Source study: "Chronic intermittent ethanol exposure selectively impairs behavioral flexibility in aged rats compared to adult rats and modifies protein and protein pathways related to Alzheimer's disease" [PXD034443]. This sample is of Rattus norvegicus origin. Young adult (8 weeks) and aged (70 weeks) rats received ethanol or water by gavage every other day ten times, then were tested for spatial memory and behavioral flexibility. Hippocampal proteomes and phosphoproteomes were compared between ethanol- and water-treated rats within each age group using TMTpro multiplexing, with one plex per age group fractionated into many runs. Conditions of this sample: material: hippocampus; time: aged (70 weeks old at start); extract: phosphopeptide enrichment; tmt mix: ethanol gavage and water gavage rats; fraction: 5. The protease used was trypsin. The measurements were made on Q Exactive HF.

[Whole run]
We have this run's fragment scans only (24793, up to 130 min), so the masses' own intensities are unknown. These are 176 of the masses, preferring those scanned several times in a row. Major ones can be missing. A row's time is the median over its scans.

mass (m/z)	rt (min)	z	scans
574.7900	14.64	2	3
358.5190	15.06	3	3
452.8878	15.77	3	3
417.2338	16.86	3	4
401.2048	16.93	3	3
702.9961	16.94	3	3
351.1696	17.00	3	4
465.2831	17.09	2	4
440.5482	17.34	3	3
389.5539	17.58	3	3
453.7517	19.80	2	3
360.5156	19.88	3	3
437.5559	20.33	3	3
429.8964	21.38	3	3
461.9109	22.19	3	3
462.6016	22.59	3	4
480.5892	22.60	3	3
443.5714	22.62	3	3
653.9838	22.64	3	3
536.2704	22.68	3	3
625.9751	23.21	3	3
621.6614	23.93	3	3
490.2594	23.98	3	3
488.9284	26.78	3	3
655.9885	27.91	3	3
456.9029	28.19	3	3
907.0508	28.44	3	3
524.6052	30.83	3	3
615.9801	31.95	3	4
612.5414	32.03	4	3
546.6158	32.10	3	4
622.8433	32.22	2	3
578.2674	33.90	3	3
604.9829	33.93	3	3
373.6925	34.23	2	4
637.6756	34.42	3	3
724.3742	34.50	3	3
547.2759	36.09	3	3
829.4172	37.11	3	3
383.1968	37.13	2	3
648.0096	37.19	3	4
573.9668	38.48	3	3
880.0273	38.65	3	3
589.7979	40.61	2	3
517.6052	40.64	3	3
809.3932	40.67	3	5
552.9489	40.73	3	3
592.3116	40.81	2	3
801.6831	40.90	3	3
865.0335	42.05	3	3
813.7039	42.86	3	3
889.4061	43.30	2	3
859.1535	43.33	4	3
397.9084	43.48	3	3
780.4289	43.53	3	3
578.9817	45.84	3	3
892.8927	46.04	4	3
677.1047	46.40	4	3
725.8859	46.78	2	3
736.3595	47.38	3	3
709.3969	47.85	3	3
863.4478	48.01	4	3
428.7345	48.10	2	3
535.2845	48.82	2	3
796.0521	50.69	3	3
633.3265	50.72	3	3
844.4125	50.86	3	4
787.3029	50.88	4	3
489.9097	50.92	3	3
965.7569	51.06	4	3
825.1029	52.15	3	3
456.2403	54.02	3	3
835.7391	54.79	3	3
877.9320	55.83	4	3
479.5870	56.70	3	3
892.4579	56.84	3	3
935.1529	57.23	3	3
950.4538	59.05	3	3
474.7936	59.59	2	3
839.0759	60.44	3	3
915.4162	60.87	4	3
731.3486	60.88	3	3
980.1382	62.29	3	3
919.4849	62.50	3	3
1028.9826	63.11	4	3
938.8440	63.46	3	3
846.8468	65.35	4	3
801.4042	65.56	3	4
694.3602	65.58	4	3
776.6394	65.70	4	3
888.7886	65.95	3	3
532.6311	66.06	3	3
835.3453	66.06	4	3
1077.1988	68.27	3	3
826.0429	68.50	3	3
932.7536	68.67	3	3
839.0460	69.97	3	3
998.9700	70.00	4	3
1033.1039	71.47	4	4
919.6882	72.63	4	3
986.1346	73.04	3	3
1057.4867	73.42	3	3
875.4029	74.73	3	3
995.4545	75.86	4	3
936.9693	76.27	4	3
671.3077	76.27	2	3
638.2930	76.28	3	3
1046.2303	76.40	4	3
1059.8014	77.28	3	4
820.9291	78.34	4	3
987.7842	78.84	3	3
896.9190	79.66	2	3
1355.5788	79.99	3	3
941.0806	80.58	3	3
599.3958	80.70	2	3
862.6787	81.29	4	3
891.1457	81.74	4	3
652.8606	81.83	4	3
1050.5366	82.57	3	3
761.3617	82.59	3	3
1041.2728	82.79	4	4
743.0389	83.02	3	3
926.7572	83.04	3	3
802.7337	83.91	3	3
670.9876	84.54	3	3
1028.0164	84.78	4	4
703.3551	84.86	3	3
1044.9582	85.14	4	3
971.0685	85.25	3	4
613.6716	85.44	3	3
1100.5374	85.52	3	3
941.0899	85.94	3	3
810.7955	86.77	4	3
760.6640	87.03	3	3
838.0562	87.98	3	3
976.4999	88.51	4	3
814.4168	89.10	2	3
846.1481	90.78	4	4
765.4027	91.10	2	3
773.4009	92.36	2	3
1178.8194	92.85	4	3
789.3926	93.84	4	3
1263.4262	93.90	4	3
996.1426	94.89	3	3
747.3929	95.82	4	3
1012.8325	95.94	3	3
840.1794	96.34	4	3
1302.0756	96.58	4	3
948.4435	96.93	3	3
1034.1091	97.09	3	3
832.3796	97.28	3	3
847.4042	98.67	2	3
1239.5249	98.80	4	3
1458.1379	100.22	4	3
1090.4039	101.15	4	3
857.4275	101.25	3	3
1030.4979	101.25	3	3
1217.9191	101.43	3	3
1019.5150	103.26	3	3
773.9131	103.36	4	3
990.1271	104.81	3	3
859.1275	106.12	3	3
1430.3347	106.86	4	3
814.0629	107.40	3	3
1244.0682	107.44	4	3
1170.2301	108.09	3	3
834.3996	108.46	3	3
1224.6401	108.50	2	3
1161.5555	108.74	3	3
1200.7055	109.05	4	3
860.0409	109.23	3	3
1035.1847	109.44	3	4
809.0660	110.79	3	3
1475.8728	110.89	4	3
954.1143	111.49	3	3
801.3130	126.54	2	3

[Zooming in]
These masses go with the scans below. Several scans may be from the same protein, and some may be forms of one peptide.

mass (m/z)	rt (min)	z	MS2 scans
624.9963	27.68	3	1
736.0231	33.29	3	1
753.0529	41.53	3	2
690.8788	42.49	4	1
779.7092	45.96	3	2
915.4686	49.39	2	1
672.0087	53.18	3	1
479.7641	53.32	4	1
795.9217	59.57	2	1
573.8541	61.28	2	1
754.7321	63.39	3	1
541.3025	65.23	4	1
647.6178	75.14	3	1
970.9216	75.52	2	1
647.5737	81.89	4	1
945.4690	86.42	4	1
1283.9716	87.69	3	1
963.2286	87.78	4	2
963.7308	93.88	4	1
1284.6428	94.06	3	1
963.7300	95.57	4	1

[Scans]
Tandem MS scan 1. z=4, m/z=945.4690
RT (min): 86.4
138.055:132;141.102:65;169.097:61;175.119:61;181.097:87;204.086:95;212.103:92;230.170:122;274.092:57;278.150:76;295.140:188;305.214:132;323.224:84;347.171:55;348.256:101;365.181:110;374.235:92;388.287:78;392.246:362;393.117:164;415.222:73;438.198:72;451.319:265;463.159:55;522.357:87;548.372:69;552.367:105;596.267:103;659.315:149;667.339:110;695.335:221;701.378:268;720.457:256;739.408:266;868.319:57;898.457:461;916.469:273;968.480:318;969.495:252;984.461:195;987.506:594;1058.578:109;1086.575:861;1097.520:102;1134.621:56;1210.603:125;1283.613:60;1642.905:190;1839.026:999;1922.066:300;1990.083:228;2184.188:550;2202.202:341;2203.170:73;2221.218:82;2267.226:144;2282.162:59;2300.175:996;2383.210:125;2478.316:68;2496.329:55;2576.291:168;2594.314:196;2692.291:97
Labelled peaks: internal PN = 212.103, tag ion = 305.214, b1 = 392.246, internal PNT[+79.9663] = 393.117, internal PPDQ = 438.198, y1 = 451.319, internal T[+79.9663]PPS = 463.159, y2 = 522.357, internal PPDQSA = 596.267, b4 = 701.378, y4 = 739.408, b6-H2O = 898.457, b6 = 916.469, y7 = 968.480, b7-H2O = 969.495, b7 = 987.506, a8 = 1058.578, b8 = 1086.575, y8 = 1097.520, y9 = 1210.603, y10 = 1642.905, y12 = 1839.026, y13-H3PO4 = 1922.066
Best hit: [+304.2071]-SPPDQSAVPNT[+79.9663]PPST[+79.9663]PVK[+304.2071]LEGGDGC[+57.0215]AK[+304.2071]
Confidence: 0.60
Next best: [+304.2071]-SPPDQSAVPNT[+79.9663]PPS[+79.9663]TPVK[+304.2071]LEGGDGC[+57.0215]AK[+304.2071], probability 0.20; [+304.2071]-SPPDQSAVPNTPPS[+79.9663]T[+79.9663]PVK[+304.2071]LEGGDGC[+57.0215]AK[+304.2071], probability 0.15

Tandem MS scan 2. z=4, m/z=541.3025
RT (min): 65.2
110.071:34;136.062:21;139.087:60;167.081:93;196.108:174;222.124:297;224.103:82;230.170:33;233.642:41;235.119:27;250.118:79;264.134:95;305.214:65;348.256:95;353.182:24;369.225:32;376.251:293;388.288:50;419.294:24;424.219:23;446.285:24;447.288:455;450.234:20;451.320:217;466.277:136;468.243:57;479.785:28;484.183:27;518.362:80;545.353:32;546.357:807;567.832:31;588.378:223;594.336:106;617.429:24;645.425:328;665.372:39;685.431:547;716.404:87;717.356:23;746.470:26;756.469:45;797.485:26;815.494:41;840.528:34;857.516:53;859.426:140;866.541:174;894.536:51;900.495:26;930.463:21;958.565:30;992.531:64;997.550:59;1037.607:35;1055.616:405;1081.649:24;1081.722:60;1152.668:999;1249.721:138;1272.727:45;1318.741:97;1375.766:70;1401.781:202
Labelled peaks: imm. H = 110.071, internal PH = 235.119, tag ion = 305.214, a1 = 348.256, b1 = 376.251, a2 = 419.294, b2 = 447.288, y1 = 451.320, internal PPTTA = 468.243, y6(2+) = 479.785, a3 = 518.362, b3 = 546.357, y8-H2O(2+) = 567.832, y2 = 588.378, a4 = 617.429, b4 = 645.425, y3 = 685.431, b5 = 746.470, y4 = 756.469, b6-H3PO4 = 815.494, y5 = 857.516, y6 = 958.565, y7-H2O = 1037.607, y7 = 1055.616, y8 = 1152.668, y9 = 1249.721, y10-H3PO4 = 1318.741
Best hit: [+304.2071]-AAVVTS[+79.9663]PPPTTAPHK[+304.2071]
Confidence: 0.99
Next best: nothing close

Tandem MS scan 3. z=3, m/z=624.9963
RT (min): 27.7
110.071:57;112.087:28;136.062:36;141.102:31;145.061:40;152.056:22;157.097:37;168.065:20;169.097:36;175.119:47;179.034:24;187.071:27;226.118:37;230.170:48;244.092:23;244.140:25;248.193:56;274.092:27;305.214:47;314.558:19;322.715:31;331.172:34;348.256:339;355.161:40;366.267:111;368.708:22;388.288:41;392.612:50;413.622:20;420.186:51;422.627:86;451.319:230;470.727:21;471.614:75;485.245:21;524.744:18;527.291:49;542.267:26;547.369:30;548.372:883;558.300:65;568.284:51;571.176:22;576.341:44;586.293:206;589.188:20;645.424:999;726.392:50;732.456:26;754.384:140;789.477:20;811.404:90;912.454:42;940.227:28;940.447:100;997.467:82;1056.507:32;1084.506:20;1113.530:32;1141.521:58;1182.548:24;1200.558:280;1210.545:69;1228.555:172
Labelled peaks: imm. R-NH3 = 112.087, internal PA-CO = 141.102, internal GS = 145.061, internal PA = 169.097, internal GE = 187.071, internal PAG = 226.118, internal GEG = 244.092, b2 = 244.140, tag ion = 305.214, b3 = 331.172, internal PAGE = 355.161, y1 = 451.319, b10(2+) = 470.727, b5 = 485.245, y2 = 548.372, a6 = 558.300, b6-H2O = 568.284, b6 = 586.293, y3 = 645.424, a8 = 726.392, y4 = 732.456, b8 = 754.384, y5 = 789.477, b9 = 811.404, a10 = 912.454, b10 = 940.447, b11 = 997.467, a12 = 1056.507, b12 = 1084.506, a13 = 1113.530, b13 = 1141.521, a14 = 1200.558, b14-H2O = 1210.545, b14 = 1228.555
Best hit: SRSPGTPAGEGSGSPPK[+304.2071]
Confidence: 0.99
Next best: nothing close

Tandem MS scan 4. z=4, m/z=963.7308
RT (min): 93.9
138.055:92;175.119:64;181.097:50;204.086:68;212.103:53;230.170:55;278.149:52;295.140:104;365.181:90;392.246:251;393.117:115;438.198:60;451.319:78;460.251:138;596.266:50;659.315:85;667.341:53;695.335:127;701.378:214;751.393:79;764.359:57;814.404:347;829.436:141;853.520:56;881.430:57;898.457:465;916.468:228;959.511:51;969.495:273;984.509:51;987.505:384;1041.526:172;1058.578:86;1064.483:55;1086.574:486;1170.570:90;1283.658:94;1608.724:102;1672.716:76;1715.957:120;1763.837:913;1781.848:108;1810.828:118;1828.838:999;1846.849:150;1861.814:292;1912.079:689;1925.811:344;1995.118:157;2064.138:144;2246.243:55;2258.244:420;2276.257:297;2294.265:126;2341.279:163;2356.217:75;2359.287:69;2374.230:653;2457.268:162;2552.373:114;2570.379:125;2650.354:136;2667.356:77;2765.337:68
Labelled peaks: y1 = 175.119, internal PN = 212.103, b1 = 392.246, internal PNT[+79.9663] = 393.117, internal PPDQ = 438.198, y4 = 460.251, internal PPDQSA = 596.266, b4 = 701.378, y7 = 814.404, b5 = 829.436, b6-H2O = 898.457, b6 = 916.468, a7 = 959.511, b7-H2O = 969.495, y9 = 984.509, b7 = 987.505, y10 = 1041.526, a8 = 1058.578, b8 = 1086.574, y11 = 1170.570, y12 = 1283.658, y13 = 1715.957, y15 = 1912.079, y16-H3PO4 = 1995.118, y19-H3PO4 = 2276.257, y19-H2O = 2356.217, y19 = 2374.230, y20-H3PO4 = 2457.268
Best hit: [+304.2071]-SPPDQSAVPNT[+79.9663]PPST[+79.9663]PVK[+304.2071]LEGGLPQEPTSR
Confidence: 0.75
Next best: [+304.2071]-SPPDQSAVPNT[+79.9663]PPS[+79.9663]TPVK[+304.2071]LEGGLPQEPTSR, probability 0.15; [+304.2071]-SPPDQSAVPNTPPS[+79.9663]T[+79.9663]PVK[+304.2071]LEGGLPQEPTSR, probability 0.10

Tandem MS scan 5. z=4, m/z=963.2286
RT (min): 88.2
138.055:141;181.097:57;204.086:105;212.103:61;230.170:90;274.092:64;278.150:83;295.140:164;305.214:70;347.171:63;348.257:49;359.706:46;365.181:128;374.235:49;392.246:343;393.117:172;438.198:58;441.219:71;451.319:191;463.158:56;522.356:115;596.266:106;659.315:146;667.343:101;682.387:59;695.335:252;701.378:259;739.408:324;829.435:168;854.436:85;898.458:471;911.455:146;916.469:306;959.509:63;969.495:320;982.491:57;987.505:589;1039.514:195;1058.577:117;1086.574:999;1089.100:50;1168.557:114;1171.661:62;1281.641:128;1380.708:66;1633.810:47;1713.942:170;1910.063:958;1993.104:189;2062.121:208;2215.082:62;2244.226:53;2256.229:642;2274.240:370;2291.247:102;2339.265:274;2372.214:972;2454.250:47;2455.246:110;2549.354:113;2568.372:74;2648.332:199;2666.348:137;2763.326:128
Labelled peaks: internal PN = 212.103, tag ion = 305.214, b1 = 392.246, internal PNT[+79.9663] = 393.117, internal PPDQ = 438.198, y1 = 451.319, internal T[+79.9663]PPS = 463.158, y2 = 522.356, internal PPDQSA = 596.266, y3 = 682.387, b4 = 701.378, y4 = 739.408, b5 = 829.435, y5 = 854.436, b6-H2O = 898.458, y6 = 911.455, b6 = 916.469, a7 = 959.509, b7-H2O = 969.495, y7 = 982.491, b7 = 987.505, y8 = 1039.514, a8 = 1058.577, b8 = 1086.574, y16-H3PO4(2+) = 1089.100, y9 = 1168.557, y10 = 1281.641, b11-H3PO4 = 1380.708, y11 = 1713.942, y13 = 1910.063, y14-H3PO4 = 1993.104, y17-H3PO4 = 2274.240, y17 = 2372.214, y18-H3PO4 = 2455.246, y20-H3PO4 = 2666.348
Best hit: [+304.2071]-SPPDQSAVPNT[+79.9663]PPST[+79.9663]PVK[+304.2071]LEGAGDGC[+57.0215]AK[+304.2071]
Confidence: 0.65
Next best: [+304.2071]-SPPDQSAVPNT[+79.9663]PPS[+79.9663]TPVK[+304.2071]LEGAGDGC[+57.0215]AK[+304.2071], probability 0.30

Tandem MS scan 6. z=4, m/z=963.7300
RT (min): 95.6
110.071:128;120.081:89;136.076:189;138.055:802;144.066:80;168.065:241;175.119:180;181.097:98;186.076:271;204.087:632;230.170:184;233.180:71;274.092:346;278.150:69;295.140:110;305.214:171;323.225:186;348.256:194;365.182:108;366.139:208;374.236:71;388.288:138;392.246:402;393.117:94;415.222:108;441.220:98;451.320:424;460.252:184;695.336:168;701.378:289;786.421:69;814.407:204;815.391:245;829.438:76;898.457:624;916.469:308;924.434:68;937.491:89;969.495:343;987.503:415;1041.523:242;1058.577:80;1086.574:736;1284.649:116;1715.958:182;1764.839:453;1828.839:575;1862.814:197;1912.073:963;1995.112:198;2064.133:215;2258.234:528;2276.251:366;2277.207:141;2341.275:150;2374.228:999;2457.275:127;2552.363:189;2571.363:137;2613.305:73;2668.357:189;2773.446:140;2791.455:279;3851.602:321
Labelled peaks: y1 = 175.119, tag ion = 305.214, b1 = 392.246, internal PNT[+79.9663] = 393.117, y4 = 460.252, b4 = 701.378, y7 = 814.407, b5 = 829.438, b6-H2O = 898.457, b6 = 916.469, b7-H2O = 969.495, b7 = 987.503, y10 = 1041.523, a8 = 1058.577, b8 = 1086.574, prec(3+) = 1284.649, y13 = 1715.958, y15 = 1912.073, y16-H3PO4 = 1995.112, y19-H3PO4 = 2276.251, y19 = 2374.228, y20-H3PO4 = 2457.275, y22-H3PO4 = 2668.357
Best hit: [+304.2071]-SPPDQSAVPNT[+79.9663]PPST[+79.9663]PVK[+304.2071]LEGGLPQEPTSR
Confidence: 0.80
Next best: [+304.2071]-SPPDQSAVPNT[+79.9663]PPS[+79.9663]TPVK[+304.2071]LEGGLPQEPTSR, probability 0.15

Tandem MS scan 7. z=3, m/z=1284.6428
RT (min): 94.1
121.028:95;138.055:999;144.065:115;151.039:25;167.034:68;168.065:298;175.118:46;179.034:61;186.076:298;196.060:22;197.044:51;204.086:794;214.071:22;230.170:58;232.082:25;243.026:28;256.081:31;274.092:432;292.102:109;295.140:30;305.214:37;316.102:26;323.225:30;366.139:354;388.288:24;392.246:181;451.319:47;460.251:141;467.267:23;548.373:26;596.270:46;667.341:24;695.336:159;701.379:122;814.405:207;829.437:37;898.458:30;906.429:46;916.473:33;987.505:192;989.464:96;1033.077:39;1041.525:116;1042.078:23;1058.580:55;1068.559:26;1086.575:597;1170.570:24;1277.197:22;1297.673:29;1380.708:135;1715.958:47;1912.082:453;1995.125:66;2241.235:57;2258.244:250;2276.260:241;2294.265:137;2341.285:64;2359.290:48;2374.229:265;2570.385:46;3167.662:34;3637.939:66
Labelled peaks: y1 = 175.118, tag ion = 305.214, b1 = 392.246, y4 = 460.251, internal PPDQSA = 596.270, b4 = 701.379, y7 = 814.405, b5 = 829.437, b6-H2O = 898.458, b6 = 916.473, b7 = 987.505, y10 = 1041.525, a8 = 1058.580, b8-H2O = 1068.559, b8 = 1086.575, y11 = 1170.570, b10 = 1297.673, b11-H3PO4 = 1380.708, y13 = 1715.958, y15 = 1912.082, y16-H3PO4 = 1995.125, y19-H3PO4 = 2276.260, y19 = 2374.229
Best hit: [+304.2071]-SPPDQSAVPNT[+79.9663]PPST[+79.9663]PVK[+304.2071]LEGGLPQEPTSR
Confidence: 0.90
Next best: [+304.2071]-SPPDQSAVPNT[+79.9663]PPS[+79.9663]TPVK[+304.2071]LEGGLPQEPTSR, probability 0.10

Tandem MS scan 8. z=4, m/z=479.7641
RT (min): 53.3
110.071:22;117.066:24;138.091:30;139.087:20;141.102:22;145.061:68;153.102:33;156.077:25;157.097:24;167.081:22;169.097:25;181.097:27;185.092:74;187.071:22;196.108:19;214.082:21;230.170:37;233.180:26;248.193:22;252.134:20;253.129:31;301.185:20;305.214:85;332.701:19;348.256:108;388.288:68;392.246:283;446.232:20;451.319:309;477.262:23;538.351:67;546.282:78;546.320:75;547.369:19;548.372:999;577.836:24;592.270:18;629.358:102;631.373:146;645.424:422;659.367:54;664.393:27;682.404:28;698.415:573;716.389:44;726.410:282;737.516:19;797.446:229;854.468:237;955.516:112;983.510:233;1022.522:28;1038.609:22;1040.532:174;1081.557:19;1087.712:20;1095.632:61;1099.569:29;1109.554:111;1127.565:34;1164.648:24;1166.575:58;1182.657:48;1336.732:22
Against scan 3, the neutral mass is about 43.06 Da heavier. Shared peaks include that scan's y1, y2 and y3. Shifted by that mass: scan 3's b6 to 629.358 (b4 here), b8 to 797.446 (b6 here), b9 to 854.468 (b7 here), b10 to 983.510 (b8 here), b11 to 1040.532 (b9 here).
Labelled peaks: internal GS-CO = 117.066, internal PA-CO = 141.102, internal GS = 145.061, internal T[-18.0106]P-CO = 153.102, internal SP-CO = 157.097, internal SP-H2O = 167.081, internal PA = 169.097, internal T[-18.0106]P = 181.097, internal SP = 185.092, internal GE = 187.071, internal T[-18.0106]PA = 252.134, tag ion = 305.214, b1 = 392.246, y1 = 451.319, b3 = 546.320, y2 = 548.372, b4 = 629.358, y3 = 645.424, a5 = 698.415, b5 = 726.410, b6 = 797.446, b7 = 854.468, a8 = 955.516, b8 = 983.510, b9-H2O = 1022.522, b9 = 1040.532, a10 = 1099.569, b10-H2O = 1109.554, b10 = 1127.565, b11-H2O = 1166.575
Best hit: [+304.2071]-SPGT[-18.0106]PAGEGSGSPPK[+304.2071]
Confidence: 0.85
Next best: none of these, probability 0.15

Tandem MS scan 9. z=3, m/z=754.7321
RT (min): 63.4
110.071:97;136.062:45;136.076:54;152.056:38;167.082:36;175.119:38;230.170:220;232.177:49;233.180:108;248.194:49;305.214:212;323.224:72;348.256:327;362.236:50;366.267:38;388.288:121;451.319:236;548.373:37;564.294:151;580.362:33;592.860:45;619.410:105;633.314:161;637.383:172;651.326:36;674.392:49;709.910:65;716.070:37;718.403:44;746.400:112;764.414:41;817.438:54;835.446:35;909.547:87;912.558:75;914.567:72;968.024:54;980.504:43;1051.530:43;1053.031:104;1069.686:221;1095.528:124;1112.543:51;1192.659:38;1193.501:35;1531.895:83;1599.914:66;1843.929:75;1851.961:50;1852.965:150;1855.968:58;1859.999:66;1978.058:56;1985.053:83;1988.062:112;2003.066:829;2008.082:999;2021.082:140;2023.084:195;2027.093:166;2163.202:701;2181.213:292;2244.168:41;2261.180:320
Labelled peaks: imm. Y = 136.076, tag ion = 305.214, b1 = 362.236, y1 = 451.319, b3 = 564.294, y2 = 580.362, y5(2+) = 592.860, b4-H3PO4 = 633.314, y3 = 637.383, y6(2+) = 674.392, y7(2+) = 709.910, b5-H3PO4 = 746.400, b9-H3PO4(2+) = 764.414, b6-H3PO4 = 817.438, b7-H3PO4 = 980.504, y4 = 1069.686, b8-H3PO4 = 1095.528, b8 = 1193.501, y8 = 1531.895
Best hit: [+304.2071]-GSDS[+79.9663]IAYDK[+304.2071]GEK[+304.2071]
Confidence: 0.99
Next best: nothing close

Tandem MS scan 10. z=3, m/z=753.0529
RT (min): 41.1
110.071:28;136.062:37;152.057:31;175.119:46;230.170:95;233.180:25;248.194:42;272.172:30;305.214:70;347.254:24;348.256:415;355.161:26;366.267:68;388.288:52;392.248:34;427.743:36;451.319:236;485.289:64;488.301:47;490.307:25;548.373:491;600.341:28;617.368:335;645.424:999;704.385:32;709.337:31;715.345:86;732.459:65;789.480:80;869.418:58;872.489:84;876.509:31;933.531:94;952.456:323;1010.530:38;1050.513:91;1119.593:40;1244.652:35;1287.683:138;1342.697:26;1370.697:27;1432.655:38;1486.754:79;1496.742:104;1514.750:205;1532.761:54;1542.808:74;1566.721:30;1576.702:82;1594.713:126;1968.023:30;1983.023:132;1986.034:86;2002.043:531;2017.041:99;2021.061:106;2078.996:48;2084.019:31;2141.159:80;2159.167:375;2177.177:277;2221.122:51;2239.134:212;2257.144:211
Relative to scan 3, this peptide measures about 384.17 Da heavier. Shared peaks include that scan's y1, y2, y3, y4 and y5. Shifted by that mass: that scan's b3 to 715.345, b5 to 869.418.
Labelled peaks: tag ion = 305.214, internal PAGE = 355.161, b1 = 392.248, y1 = 451.319, y2 = 548.373, b3-H3PO4 = 617.368, y3 = 645.424, b3 = 715.345, y4 = 732.459, y5 = 789.480, b5 = 869.418, b6-H3PO4 = 872.489, y6 = 876.509, y7 = 933.531, b6-H2O = 952.456, y9 = 1119.593, y11 = 1287.683, b12-H3PO4 = 1370.697, b14-H3PO4 = 1514.750, y14 = 1542.808, b14-H2O = 1594.713, prec = 2257.144
Best hit: [+304.2071]-SRS[+79.9663]PGTPAGEGSGSPPK[+304.2071]
Confidence: 0.98
Next best: nothing close

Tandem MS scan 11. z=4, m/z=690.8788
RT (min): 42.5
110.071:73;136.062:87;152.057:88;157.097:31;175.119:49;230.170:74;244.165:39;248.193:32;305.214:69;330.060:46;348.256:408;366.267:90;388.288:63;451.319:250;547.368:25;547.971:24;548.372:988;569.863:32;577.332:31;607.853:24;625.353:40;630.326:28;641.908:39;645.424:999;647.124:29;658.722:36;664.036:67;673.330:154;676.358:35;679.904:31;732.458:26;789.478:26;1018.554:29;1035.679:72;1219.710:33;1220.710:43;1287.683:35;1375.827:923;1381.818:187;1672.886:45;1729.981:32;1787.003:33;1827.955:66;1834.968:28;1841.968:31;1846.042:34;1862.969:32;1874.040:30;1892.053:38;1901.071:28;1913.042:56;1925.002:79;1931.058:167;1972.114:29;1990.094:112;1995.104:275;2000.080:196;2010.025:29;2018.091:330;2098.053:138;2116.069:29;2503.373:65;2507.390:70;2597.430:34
Against scan 10, the neutral mass is about 503.35 Da heavier. The peaks in common include scan 10's y1, y2, y3, y4, y5 and y11.
Labelled peaks: tag ion = 305.214, a1 = 348.256, y1 = 451.319, b10(3+) = 547.971, y2 = 548.372, b5(2+) = 569.863, y3 = 645.424, y4 = 732.458, y5 = 789.478, y11 = 1287.683, b8-H3PO4 = 1375.827, b12-H3PO4 = 1729.981, b13-H3PO4 = 1787.003, b12 = 1827.955, b14-H3PO4 = 1874.040, b15-H3PO4 = 1931.058, b16-H3PO4 = 2018.091, b16-H2O = 2098.053, b16 = 2116.069
Best hit: [+304.2071]-AK[+304.2071]SRSPGT[+79.9663]PAGEGSGSPPK[+304.2071]
Confidence: 0.90
Next best: [+304.2071]-AK[+304.2071]SRS[+79.9663]PGTPAGEGSGSPPK[+304.2071], probability 0.10

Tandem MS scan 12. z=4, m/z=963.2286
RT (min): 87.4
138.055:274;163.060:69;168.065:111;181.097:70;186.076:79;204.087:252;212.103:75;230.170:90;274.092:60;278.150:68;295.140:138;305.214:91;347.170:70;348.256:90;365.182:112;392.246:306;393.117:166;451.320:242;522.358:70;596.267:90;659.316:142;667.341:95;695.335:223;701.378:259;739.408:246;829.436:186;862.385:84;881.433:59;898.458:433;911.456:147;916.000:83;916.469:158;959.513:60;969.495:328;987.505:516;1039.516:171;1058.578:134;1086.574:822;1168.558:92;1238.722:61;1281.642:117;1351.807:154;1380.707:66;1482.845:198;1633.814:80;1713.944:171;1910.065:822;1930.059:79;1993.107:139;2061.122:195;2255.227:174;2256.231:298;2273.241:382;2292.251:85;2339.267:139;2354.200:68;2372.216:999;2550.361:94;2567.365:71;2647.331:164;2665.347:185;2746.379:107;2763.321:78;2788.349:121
Labelled peaks: internal PN = 212.103, tag ion = 305.214, b1 = 392.246, internal PNT[+79.9663] = 393.117, y1 = 451.320, y2 = 522.358, internal PPDQSA = 596.267, b4 = 701.378, y4 = 739.408, b5 = 829.436, b6-H2O = 898.458, y6 = 911.456, b6 = 916.469, a7 = 959.513, b7-H2O = 969.495, b7 = 987.505, y8 = 1039.516, a8 = 1058.578, b8 = 1086.574, y9 = 1168.558, y10 = 1281.642, b11-H3PO4 = 1380.707, y11 = 1713.944, y13 = 1910.065, y14-H3PO4 = 1993.107, y17-H2O = 2354.200, y17 = 2372.216
Best hit: [+304.2071]-SPPDQSAVPNT[+79.9663]PPST[+79.9663]PVK[+304.2071]LEGAGDGC[+57.0215]AK[+304.2071]
Confidence: 0.50
Next best: [+304.2071]-SPPDQSAVPNT[+79.9663]PPS[+79.9663]TPVK[+304.2071]LEGAGDGC[+57.0215]AK[+304.2071], probability 0.25; [+304.2071]-SPPDQSAVPNTPPS[+79.9663]T[+79.9663]PVK[+304.2071]LEGAGDGC[+57.0215]AK[+304.2071], probability 0.20

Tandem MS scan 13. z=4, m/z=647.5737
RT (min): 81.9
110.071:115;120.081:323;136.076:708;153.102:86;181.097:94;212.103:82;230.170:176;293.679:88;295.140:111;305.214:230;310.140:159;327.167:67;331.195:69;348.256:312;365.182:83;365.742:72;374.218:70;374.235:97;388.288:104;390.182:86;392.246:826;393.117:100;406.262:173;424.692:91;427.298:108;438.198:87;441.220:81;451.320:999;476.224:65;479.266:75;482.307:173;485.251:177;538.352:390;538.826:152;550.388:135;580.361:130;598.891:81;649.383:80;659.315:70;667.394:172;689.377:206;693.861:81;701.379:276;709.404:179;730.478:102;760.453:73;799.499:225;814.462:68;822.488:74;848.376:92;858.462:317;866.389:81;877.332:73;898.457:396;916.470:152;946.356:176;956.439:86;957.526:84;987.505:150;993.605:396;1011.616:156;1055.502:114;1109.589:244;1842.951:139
Compared with scan 7, the neutral mass is about 1264.64 Da lighter. Shared peaks include scan 7's b1, b4, b6 and b7. Moved by the same mass: scan 7's y13 to 451.320 (y1 here), y19 to 1109.589 (y7 here).
Labelled peaks: tag ion = 305.214, internal PPD = 310.140, y4-H3PO4(2+) = 365.742, b1 = 392.246, internal PNT[+79.9663] = 393.117, internal PPDQ = 438.198, y1 = 451.320, y2 = 550.388, b4 = 701.379, y4-H3PO4 = 730.478, b6-H2O = 898.457, b6 = 916.470, b7 = 987.505, y7-H3PO4 = 1011.616, y7 = 1109.589
Best hit: [+304.2071]-SPPDQSAVPNT[+79.9663]PPST[+79.9663]PVK[+304.2071]
Confidence: 0.85
Next best: none of these, probability 0.15

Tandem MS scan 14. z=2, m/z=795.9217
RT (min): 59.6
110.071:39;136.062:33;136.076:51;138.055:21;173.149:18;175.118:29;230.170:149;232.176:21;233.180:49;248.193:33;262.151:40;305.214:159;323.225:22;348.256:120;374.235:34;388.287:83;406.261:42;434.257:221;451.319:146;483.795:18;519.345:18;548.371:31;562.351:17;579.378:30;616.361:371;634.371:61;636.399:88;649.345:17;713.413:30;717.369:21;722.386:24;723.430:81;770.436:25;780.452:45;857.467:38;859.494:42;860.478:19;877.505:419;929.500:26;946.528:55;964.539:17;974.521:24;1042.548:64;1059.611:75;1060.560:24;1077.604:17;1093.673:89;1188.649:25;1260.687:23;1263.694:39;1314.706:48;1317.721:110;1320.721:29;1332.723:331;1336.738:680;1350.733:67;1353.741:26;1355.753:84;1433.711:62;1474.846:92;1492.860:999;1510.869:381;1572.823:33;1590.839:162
Labelled peaks: tag ion = 305.214, a1 = 406.261, b1 = 434.257, y1 = 451.319, a2 = 519.345, y2-NH3 = 562.351, y2 = 579.378, b3-H3PO4 = 616.361, y3 = 636.399, b4-H3PO4 = 713.413, y4 = 723.430, b5-H3PO4 = 770.436, y5 = 780.452, b6-H3PO4 = 857.467, y6-H2O = 859.494, y6-NH3 = 860.478, y6 = 877.505, y7-H3PO4 = 946.528, b8-H3PO4 = 1042.548, y8-H3PO4 = 1059.611, prec = 1590.839
Best hit: [+304.2071]-ELS[+79.9663]PGSGQK[+304.2071]
Confidence: 0.99
Next best: nothing close

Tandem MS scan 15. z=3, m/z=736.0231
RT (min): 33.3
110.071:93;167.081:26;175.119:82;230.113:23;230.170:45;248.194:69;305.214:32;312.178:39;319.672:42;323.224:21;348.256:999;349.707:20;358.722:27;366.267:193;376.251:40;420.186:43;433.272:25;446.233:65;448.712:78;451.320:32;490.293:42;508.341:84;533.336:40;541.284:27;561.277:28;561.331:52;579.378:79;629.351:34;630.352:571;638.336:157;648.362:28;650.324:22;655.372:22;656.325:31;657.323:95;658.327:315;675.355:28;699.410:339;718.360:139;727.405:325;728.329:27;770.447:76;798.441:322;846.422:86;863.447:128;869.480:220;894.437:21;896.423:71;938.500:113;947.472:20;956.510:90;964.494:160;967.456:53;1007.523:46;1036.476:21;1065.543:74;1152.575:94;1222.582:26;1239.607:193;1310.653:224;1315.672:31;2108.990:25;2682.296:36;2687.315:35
Labelled peaks: imm. H = 110.071, y1 = 175.119, internal TQ = 230.113, tag ion = 305.214, y2 = 312.178, y5(2+) = 319.672, a1 = 348.256, b1 = 376.251, b2 = 433.272, b3 = 490.293, a4 = 533.336, y4 = 541.284, internal PPTQH = 561.277, b4 = 561.331, b5-H3PO4 = 630.352, y5 = 638.336, y6-NH3 = 718.360, b6-H3PO4 = 727.405, b5 = 728.329, b7-H3PO4 = 798.441, y7-NH3 = 846.422, y7 = 863.447, b8-H3PO4 = 869.480, b7 = 896.423, y8-NH3 = 947.472, b9-H3PO4 = 956.510, y8 = 964.494, b8 = 967.456, b9-H2O = 1036.476, y9 = 1065.543, y10 = 1152.575, y11-NH3 = 1222.582, y11 = 1239.607, y12 = 1310.653
Best hit: [+304.2071]-AGGAS[+79.9663]PAASSTTQPPTQHR
Confidence: 0.99
Next best: nothing close

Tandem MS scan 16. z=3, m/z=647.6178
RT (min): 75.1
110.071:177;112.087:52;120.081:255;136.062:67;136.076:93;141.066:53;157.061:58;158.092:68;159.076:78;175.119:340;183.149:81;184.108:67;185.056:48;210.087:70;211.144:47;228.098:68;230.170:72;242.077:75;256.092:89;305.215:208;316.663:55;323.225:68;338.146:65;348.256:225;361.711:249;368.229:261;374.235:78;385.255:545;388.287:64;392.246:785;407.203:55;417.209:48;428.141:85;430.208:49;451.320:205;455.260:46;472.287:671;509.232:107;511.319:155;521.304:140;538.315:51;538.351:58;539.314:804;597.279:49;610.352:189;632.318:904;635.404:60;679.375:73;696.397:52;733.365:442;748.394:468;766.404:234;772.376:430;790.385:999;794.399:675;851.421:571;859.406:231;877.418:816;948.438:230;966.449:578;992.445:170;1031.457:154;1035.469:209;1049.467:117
Labelled peaks: imm. R-NH3 = 112.087, imm. F = 120.081, internal GT-H2O = 141.066, y1-NH3 = 158.092, internal GT = 159.076, y1 = 175.119, internal PL-CO = 183.149, internal PL = 211.144, tag ion = 305.215, y5(2+) = 316.663, y3-NH3 = 368.229, y3 = 385.255, b1 = 392.246, y8-H2O(2+) = 430.208, y4-NH3 = 455.260, y4 = 472.287, a2 = 511.319, b2-H2O = 521.304, b2 = 539.314, b3 = 610.352, y5 = 632.318, b4-H3PO4 = 679.375, y6 = 733.365, y7-H2O = 772.376, y7 = 790.385, b5-H3PO4 = 794.399, b6-H3PO4 = 851.421, y8-H2O = 859.406, y8 = 877.418, b7-H3PO4 = 966.449, y9 = 992.445, y10-H2O = 1031.457, y10 = 1049.467
Best hit: [+304.2071]-SFAS[+79.9663]DGDSGTC[+57.0215]SPLR
Confidence: 0.99
Next best: nothing close

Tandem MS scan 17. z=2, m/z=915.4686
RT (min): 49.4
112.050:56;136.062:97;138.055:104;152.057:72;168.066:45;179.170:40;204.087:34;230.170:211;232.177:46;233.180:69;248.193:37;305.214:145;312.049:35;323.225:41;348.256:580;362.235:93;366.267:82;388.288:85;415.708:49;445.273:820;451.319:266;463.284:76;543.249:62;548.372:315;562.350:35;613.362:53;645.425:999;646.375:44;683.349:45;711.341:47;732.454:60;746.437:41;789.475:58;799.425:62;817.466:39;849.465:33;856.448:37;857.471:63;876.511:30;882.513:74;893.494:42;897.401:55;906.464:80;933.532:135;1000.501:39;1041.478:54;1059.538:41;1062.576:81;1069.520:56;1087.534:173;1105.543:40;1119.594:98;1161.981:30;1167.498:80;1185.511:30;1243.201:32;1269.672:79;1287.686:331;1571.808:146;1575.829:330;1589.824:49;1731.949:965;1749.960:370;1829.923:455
Relative to scan 10, the neutral mass is about 427.21 Da lighter. The peaks in common include scan 10's y2, y3, y4, y5, y6, y7, y9 and y11.
Labelled peaks: tag ion = 305.214, b1 = 362.235, b2-H3PO4 = 445.273, y1 = 451.319, b2 = 543.249, y2 = 548.372, b4-H3PO4 = 613.362, y3 = 645.425, a4 = 683.349, b4 = 711.341, y4 = 732.454, y5 = 789.475, b6-H3PO4 = 799.425, b7-H3PO4 = 856.448, y6 = 876.511, b6 = 897.401, prec-H2O(2+) = 906.464, y7 = 933.532, b9-H3PO4 = 1000.501, y8 = 1062.576, b10-H3PO4 = 1087.534, y9 = 1119.594, b10-H2O = 1167.498, b10 = 1185.511, y11-H2O = 1269.672, y11 = 1287.686, prec = 1829.923
Best hit: [+304.2071]-GT[+79.9663]PAGEGSGSPPK[+304.2071]
Confidence: 0.99
Next best: nothing close

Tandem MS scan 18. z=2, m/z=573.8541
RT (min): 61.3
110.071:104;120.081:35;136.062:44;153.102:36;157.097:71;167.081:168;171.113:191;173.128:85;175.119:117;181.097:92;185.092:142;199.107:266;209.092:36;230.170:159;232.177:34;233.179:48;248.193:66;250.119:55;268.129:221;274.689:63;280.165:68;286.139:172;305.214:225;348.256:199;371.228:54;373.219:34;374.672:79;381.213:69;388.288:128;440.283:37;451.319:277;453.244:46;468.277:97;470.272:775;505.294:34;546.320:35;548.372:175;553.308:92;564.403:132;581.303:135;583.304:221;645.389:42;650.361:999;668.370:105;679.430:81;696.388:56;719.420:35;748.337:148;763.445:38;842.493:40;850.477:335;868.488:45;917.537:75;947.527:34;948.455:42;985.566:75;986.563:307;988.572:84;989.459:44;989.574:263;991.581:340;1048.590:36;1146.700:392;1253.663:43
Labelled peaks: -
Best hit: no peptide assigned

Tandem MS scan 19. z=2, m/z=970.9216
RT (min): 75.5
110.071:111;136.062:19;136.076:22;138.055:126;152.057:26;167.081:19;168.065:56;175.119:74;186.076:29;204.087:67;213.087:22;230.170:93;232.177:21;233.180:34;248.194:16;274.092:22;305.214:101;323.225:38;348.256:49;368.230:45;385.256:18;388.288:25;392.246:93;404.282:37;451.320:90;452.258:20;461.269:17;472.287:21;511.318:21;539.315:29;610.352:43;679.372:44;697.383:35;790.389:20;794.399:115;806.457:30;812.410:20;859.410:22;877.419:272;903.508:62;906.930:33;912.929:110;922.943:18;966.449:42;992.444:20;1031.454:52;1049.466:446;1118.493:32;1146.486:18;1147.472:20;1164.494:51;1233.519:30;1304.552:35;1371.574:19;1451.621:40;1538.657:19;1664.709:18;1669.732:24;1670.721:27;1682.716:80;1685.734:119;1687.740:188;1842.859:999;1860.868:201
The same neutral mass as scan 16, at another charge and at about the same time. The peaks in common include that scan's b3, y1, y3, y4, y7, y8, y9 and y10.
Labelled peaks: y1 = 175.119, tag ion = 305.214, y3-NH3 = 368.230, y3 = 385.256, b1 = 392.246, y4 = 472.287, a2 = 511.318, b2 = 539.315, b3 = 610.352, b4-H3PO4 = 679.372, y7 = 790.389, b5-H3PO4 = 794.399, y8-H2O = 859.410, y8 = 877.419, b7-H3PO4 = 966.449, y9 = 992.444, y10-H2O = 1031.454, y10 = 1049.466, y11-H2O = 1146.486, y11-NH3 = 1147.472, y11 = 1164.494, y12-H3PO4 = 1233.519, y13-H3PO4 = 1304.552, b11-H3PO4 = 1371.574, y14-H3PO4 = 1451.621
Best hit: [+304.2071]-SFAS[+79.9663]DGDSGTC[+57.0215]SPLR
Confidence: 0.99
Next best: nothing close

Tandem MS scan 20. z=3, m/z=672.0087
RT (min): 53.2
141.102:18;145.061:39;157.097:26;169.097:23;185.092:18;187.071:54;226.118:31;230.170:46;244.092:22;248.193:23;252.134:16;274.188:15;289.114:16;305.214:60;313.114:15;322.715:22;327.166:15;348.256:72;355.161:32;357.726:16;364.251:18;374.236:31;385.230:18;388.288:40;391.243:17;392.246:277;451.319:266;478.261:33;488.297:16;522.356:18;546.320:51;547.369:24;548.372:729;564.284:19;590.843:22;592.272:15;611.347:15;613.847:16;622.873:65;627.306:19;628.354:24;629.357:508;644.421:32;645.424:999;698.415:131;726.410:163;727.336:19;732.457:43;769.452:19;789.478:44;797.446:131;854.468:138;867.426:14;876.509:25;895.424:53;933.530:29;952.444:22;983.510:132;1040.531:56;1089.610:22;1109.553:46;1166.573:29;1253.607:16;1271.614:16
Relative to scan 17, the neutral mass is about 184.08 Da heavier. The peaks in common include that scan's y1, y2, y3, y4, y5, y6 and y7. Moved by the same mass: scan 17's b1 to 546.320 (b3 here), b2 to 727.336 (b4 here), b4 to 895.424 (b6 here).
Labelled peaks: internal PA-CO = 141.102, internal GS = 145.061, internal SP-CO = 157.097, internal PA = 169.097, internal SP = 185.092, internal GE = 187.071, internal PAG = 226.118, internal GEG = 244.092, internal GSGS = 289.114, tag ion = 305.214, internal PAGE = 355.161, y4-H2O(2+) = 357.726, a1 = 364.251, b1 = 392.246, y1 = 451.319, b3 = 546.320, y2 = 548.372, b4-H3PO4 = 629.357, y3 = 645.424, b5-H3PO4 = 726.410, b4 = 727.336, y4 = 732.457, y5 = 789.478, b6-H3PO4 = 797.446, b7-H3PO4 = 854.468, a6 = 867.426, y6 = 876.509, b6 = 895.424, y7 = 933.530, b7 = 952.444, b8-H3PO4 = 983.510, b9-H3PO4 = 1040.531, b12-H3PO4 = 1271.614
Best hit: [+304.2071]-SPGT[+79.9663]PAGEGSGSPPK[+304.2071]
Confidence: 0.99
Next best: nothing close

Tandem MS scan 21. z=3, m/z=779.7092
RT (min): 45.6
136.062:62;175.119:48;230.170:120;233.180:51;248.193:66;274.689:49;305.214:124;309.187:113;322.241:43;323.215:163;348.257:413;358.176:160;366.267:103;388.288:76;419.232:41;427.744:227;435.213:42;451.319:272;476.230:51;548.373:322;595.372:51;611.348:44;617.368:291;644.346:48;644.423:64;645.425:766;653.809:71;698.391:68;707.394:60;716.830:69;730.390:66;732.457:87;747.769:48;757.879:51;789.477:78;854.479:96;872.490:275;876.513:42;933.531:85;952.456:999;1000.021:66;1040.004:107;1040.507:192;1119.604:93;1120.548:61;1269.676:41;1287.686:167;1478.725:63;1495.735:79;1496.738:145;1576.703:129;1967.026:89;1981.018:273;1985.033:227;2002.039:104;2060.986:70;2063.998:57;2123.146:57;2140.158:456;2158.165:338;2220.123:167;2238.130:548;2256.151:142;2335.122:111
Compared with scan 10, this peptide measures about 79.97 Da heavier. Shared peaks include scan 10's y2, y3, y4, y5, y6, y7, y9 and y11.
Labelled peaks: y2(2+) = 274.689, tag ion = 305.214, b3-H3PO4(2+) = 309.187, y3(2+) = 323.215, b3(2+) = 358.176, b5(2+) = 435.213, y1 = 451.319, y2 = 548.373, b3-H3PO4 = 617.368, y11(2+) = 644.346, y3 = 645.425, b10-H3PO4(2+) = 653.809, y4 = 732.457, y5 = 789.477, y6 = 876.513, y7 = 933.531, b6-H3PO4 = 952.456, y9 = 1119.604, b8-H3PO4 = 1120.548, y11-H2O = 1269.676, y11 = 1287.686
Best hit: [+304.2071]-SRS[+79.9663]PGT[+79.9663]PAGEGSGSPPK[+304.2071]
Confidence: 0.70
Next best: [+304.2071]-S[+79.9663]RSPGT[+79.9663]PAGEGSGSPPK[+304.2071], probability 0.25

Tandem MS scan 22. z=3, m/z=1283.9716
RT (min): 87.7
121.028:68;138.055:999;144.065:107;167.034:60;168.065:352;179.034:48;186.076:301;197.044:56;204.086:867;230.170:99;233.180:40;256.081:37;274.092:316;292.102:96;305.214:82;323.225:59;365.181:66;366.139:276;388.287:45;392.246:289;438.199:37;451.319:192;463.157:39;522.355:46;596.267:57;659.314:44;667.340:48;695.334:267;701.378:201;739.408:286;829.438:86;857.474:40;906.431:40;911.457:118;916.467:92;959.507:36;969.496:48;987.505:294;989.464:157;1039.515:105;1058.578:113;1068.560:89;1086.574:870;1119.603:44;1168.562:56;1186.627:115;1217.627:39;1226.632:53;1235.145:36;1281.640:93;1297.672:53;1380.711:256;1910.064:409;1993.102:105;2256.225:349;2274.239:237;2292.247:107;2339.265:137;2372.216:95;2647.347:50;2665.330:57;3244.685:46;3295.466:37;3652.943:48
Against scan 13, this peptide measures about 1262.63 Da heavier. Shared peaks include scan 13's b1, b4, b6, b7 and y1. Shifted by that mass: that scan's y7 to 2372.216 (y17 here).
Labelled peaks: tag ion = 305.214, b1 = 392.246, internal PPDQ = 438.199, y1 = 451.319, internal T[+79.9663]PPS = 463.157, y2 = 522.355, internal PPDQSA = 596.267, b4 = 701.378, y4 = 739.408, b5 = 829.438, y11(2+) = 857.474, y6 = 911.457, b6 = 916.467, a7 = 959.507, b7-H2O = 969.496, b7 = 987.505, y8 = 1039.515, a8 = 1058.578, b8-H2O = 1068.560, b8 = 1086.574, y9 = 1168.562, y10 = 1281.640, b10 = 1297.672, b11-H3PO4 = 1380.711, y13 = 1910.064, y14-H3PO4 = 1993.102, y17-H3PO4 = 2274.239, y17 = 2372.216, b19-NH3 = 2665.330
Best hit: [+304.2071]-SPPDQSAVPNT[+79.9663]PPST[+79.9663]PVK[+304.2071]LEGAGDGC[+57.0215]AK[+304.2071]
Confidence: 0.85
Next best: [+304.2071]-SPPDQSAVPNT[+79.9663]PPS[+79.9663]TPVK[+304.2071]LEGAGDGC[+57.0215]AK[+304.2071], probability 0.15

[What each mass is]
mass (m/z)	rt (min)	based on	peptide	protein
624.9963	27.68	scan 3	SRSPGTPAGEGSGSPPK[+304.2071]	Add1
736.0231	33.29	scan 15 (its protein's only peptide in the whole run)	[+304.2071]-AGGAS[+79.9663]PAASSTTQPPTQHR	Irf2bp1 (rests on one peptide)
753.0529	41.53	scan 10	[+304.2071]-SRS[+79.9663]PGTPAGEGSGSPPK[+304.2071]	Add1
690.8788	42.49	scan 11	[+304.2071]-AK[+304.2071]SRSPGT[+79.9663]PAGEGSGSPPK[+304.2071] (site uncertain)	Add1
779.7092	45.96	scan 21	[+304.2071]-SRS[+79.9663]PGT[+79.9663]PAGEGSGSPPK[+304.2071] (site uncertain)	Add1
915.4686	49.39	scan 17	[+304.2071]-GT[+79.9663]PAGEGSGSPPK[+304.2071]	Add1
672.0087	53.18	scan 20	[+304.2071]-SPGT[+79.9663]PAGEGSGSPPK[+304.2071]	Add1
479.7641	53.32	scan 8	[+304.2071]-SPGT[-18.0106]PAGEGSGSPPK[+304.2071]	Add1
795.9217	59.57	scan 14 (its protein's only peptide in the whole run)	[+304.2071]-ELS[+79.9663]PGSGQK[+304.2071]	Arhgap44 (rests on one peptide)
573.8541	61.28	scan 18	unknown	-
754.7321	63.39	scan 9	[+304.2071]-GSDS[+79.9663]IAYDK[+304.2071]GEK[+304.2071]	Add1
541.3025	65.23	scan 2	[+304.2071]-AAVVTS[+79.9663]PPPTTAPHK[+304.2071]	Add1
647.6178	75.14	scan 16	[+304.2071]-SFAS[+79.9663]DGDSGTC[+57.0215]SPLR	Add1
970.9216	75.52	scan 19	[+304.2071]-SFAS[+79.9663]DGDSGTC[+57.0215]SPLR	Add1
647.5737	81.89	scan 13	[+304.2071]-SPPDQSAVPNT[+79.9663]PPST[+79.9663]PVK[+304.2071]	Add1
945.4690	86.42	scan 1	[+304.2071]-SPPDQSAVPNT[+79.9663]PPST[+79.9663]PVK[+304.2071]LEGGDGC[+57.0215]AK[+304.2071] (site uncertain)	a variant or close relative of Add1
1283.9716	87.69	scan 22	[+304.2071]-SPPDQSAVPNT[+79.9663]PPST[+79.9663]PVK[+304.2071]LEGAGDGC[+57.0215]AK[+304.2071] (site uncertain)	a variant or close relative of Add1
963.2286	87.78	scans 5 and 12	[+304.2071]-SPPDQSAVPNT[+79.9663]PPST[+79.9663]PVK[+304.2071]LEGAGDGC[+57.0215]AK[+304.2071] (site uncertain)	a variant or close relative of Add1
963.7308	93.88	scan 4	[+304.2071]-SPPDQSAVPNT[+79.9663]PPST[+79.9663]PVK[+304.2071]LEGGLPQEPTSR (site uncertain)	Add1
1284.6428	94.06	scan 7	[+304.2071]-SPPDQSAVPNT[+79.9663]PPST[+79.9663]PVK[+304.2071]LEGGLPQEPTSR (site uncertain)	Add1
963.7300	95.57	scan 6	[+304.2071]-SPPDQSAVPNT[+79.9663]PPST[+79.9663]PVK[+304.2071]LEGGLPQEPTSR (site uncertain)	Add1

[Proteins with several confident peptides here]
- Scans 1, 2, 3, 4, 5, 6, 7, 8, 9, 10, 11, 12, 13, 16, 17, 19, 20, 21 and 22: 11 peptides of Alpha-adducin (Add1, Q63028) or of its close relatives.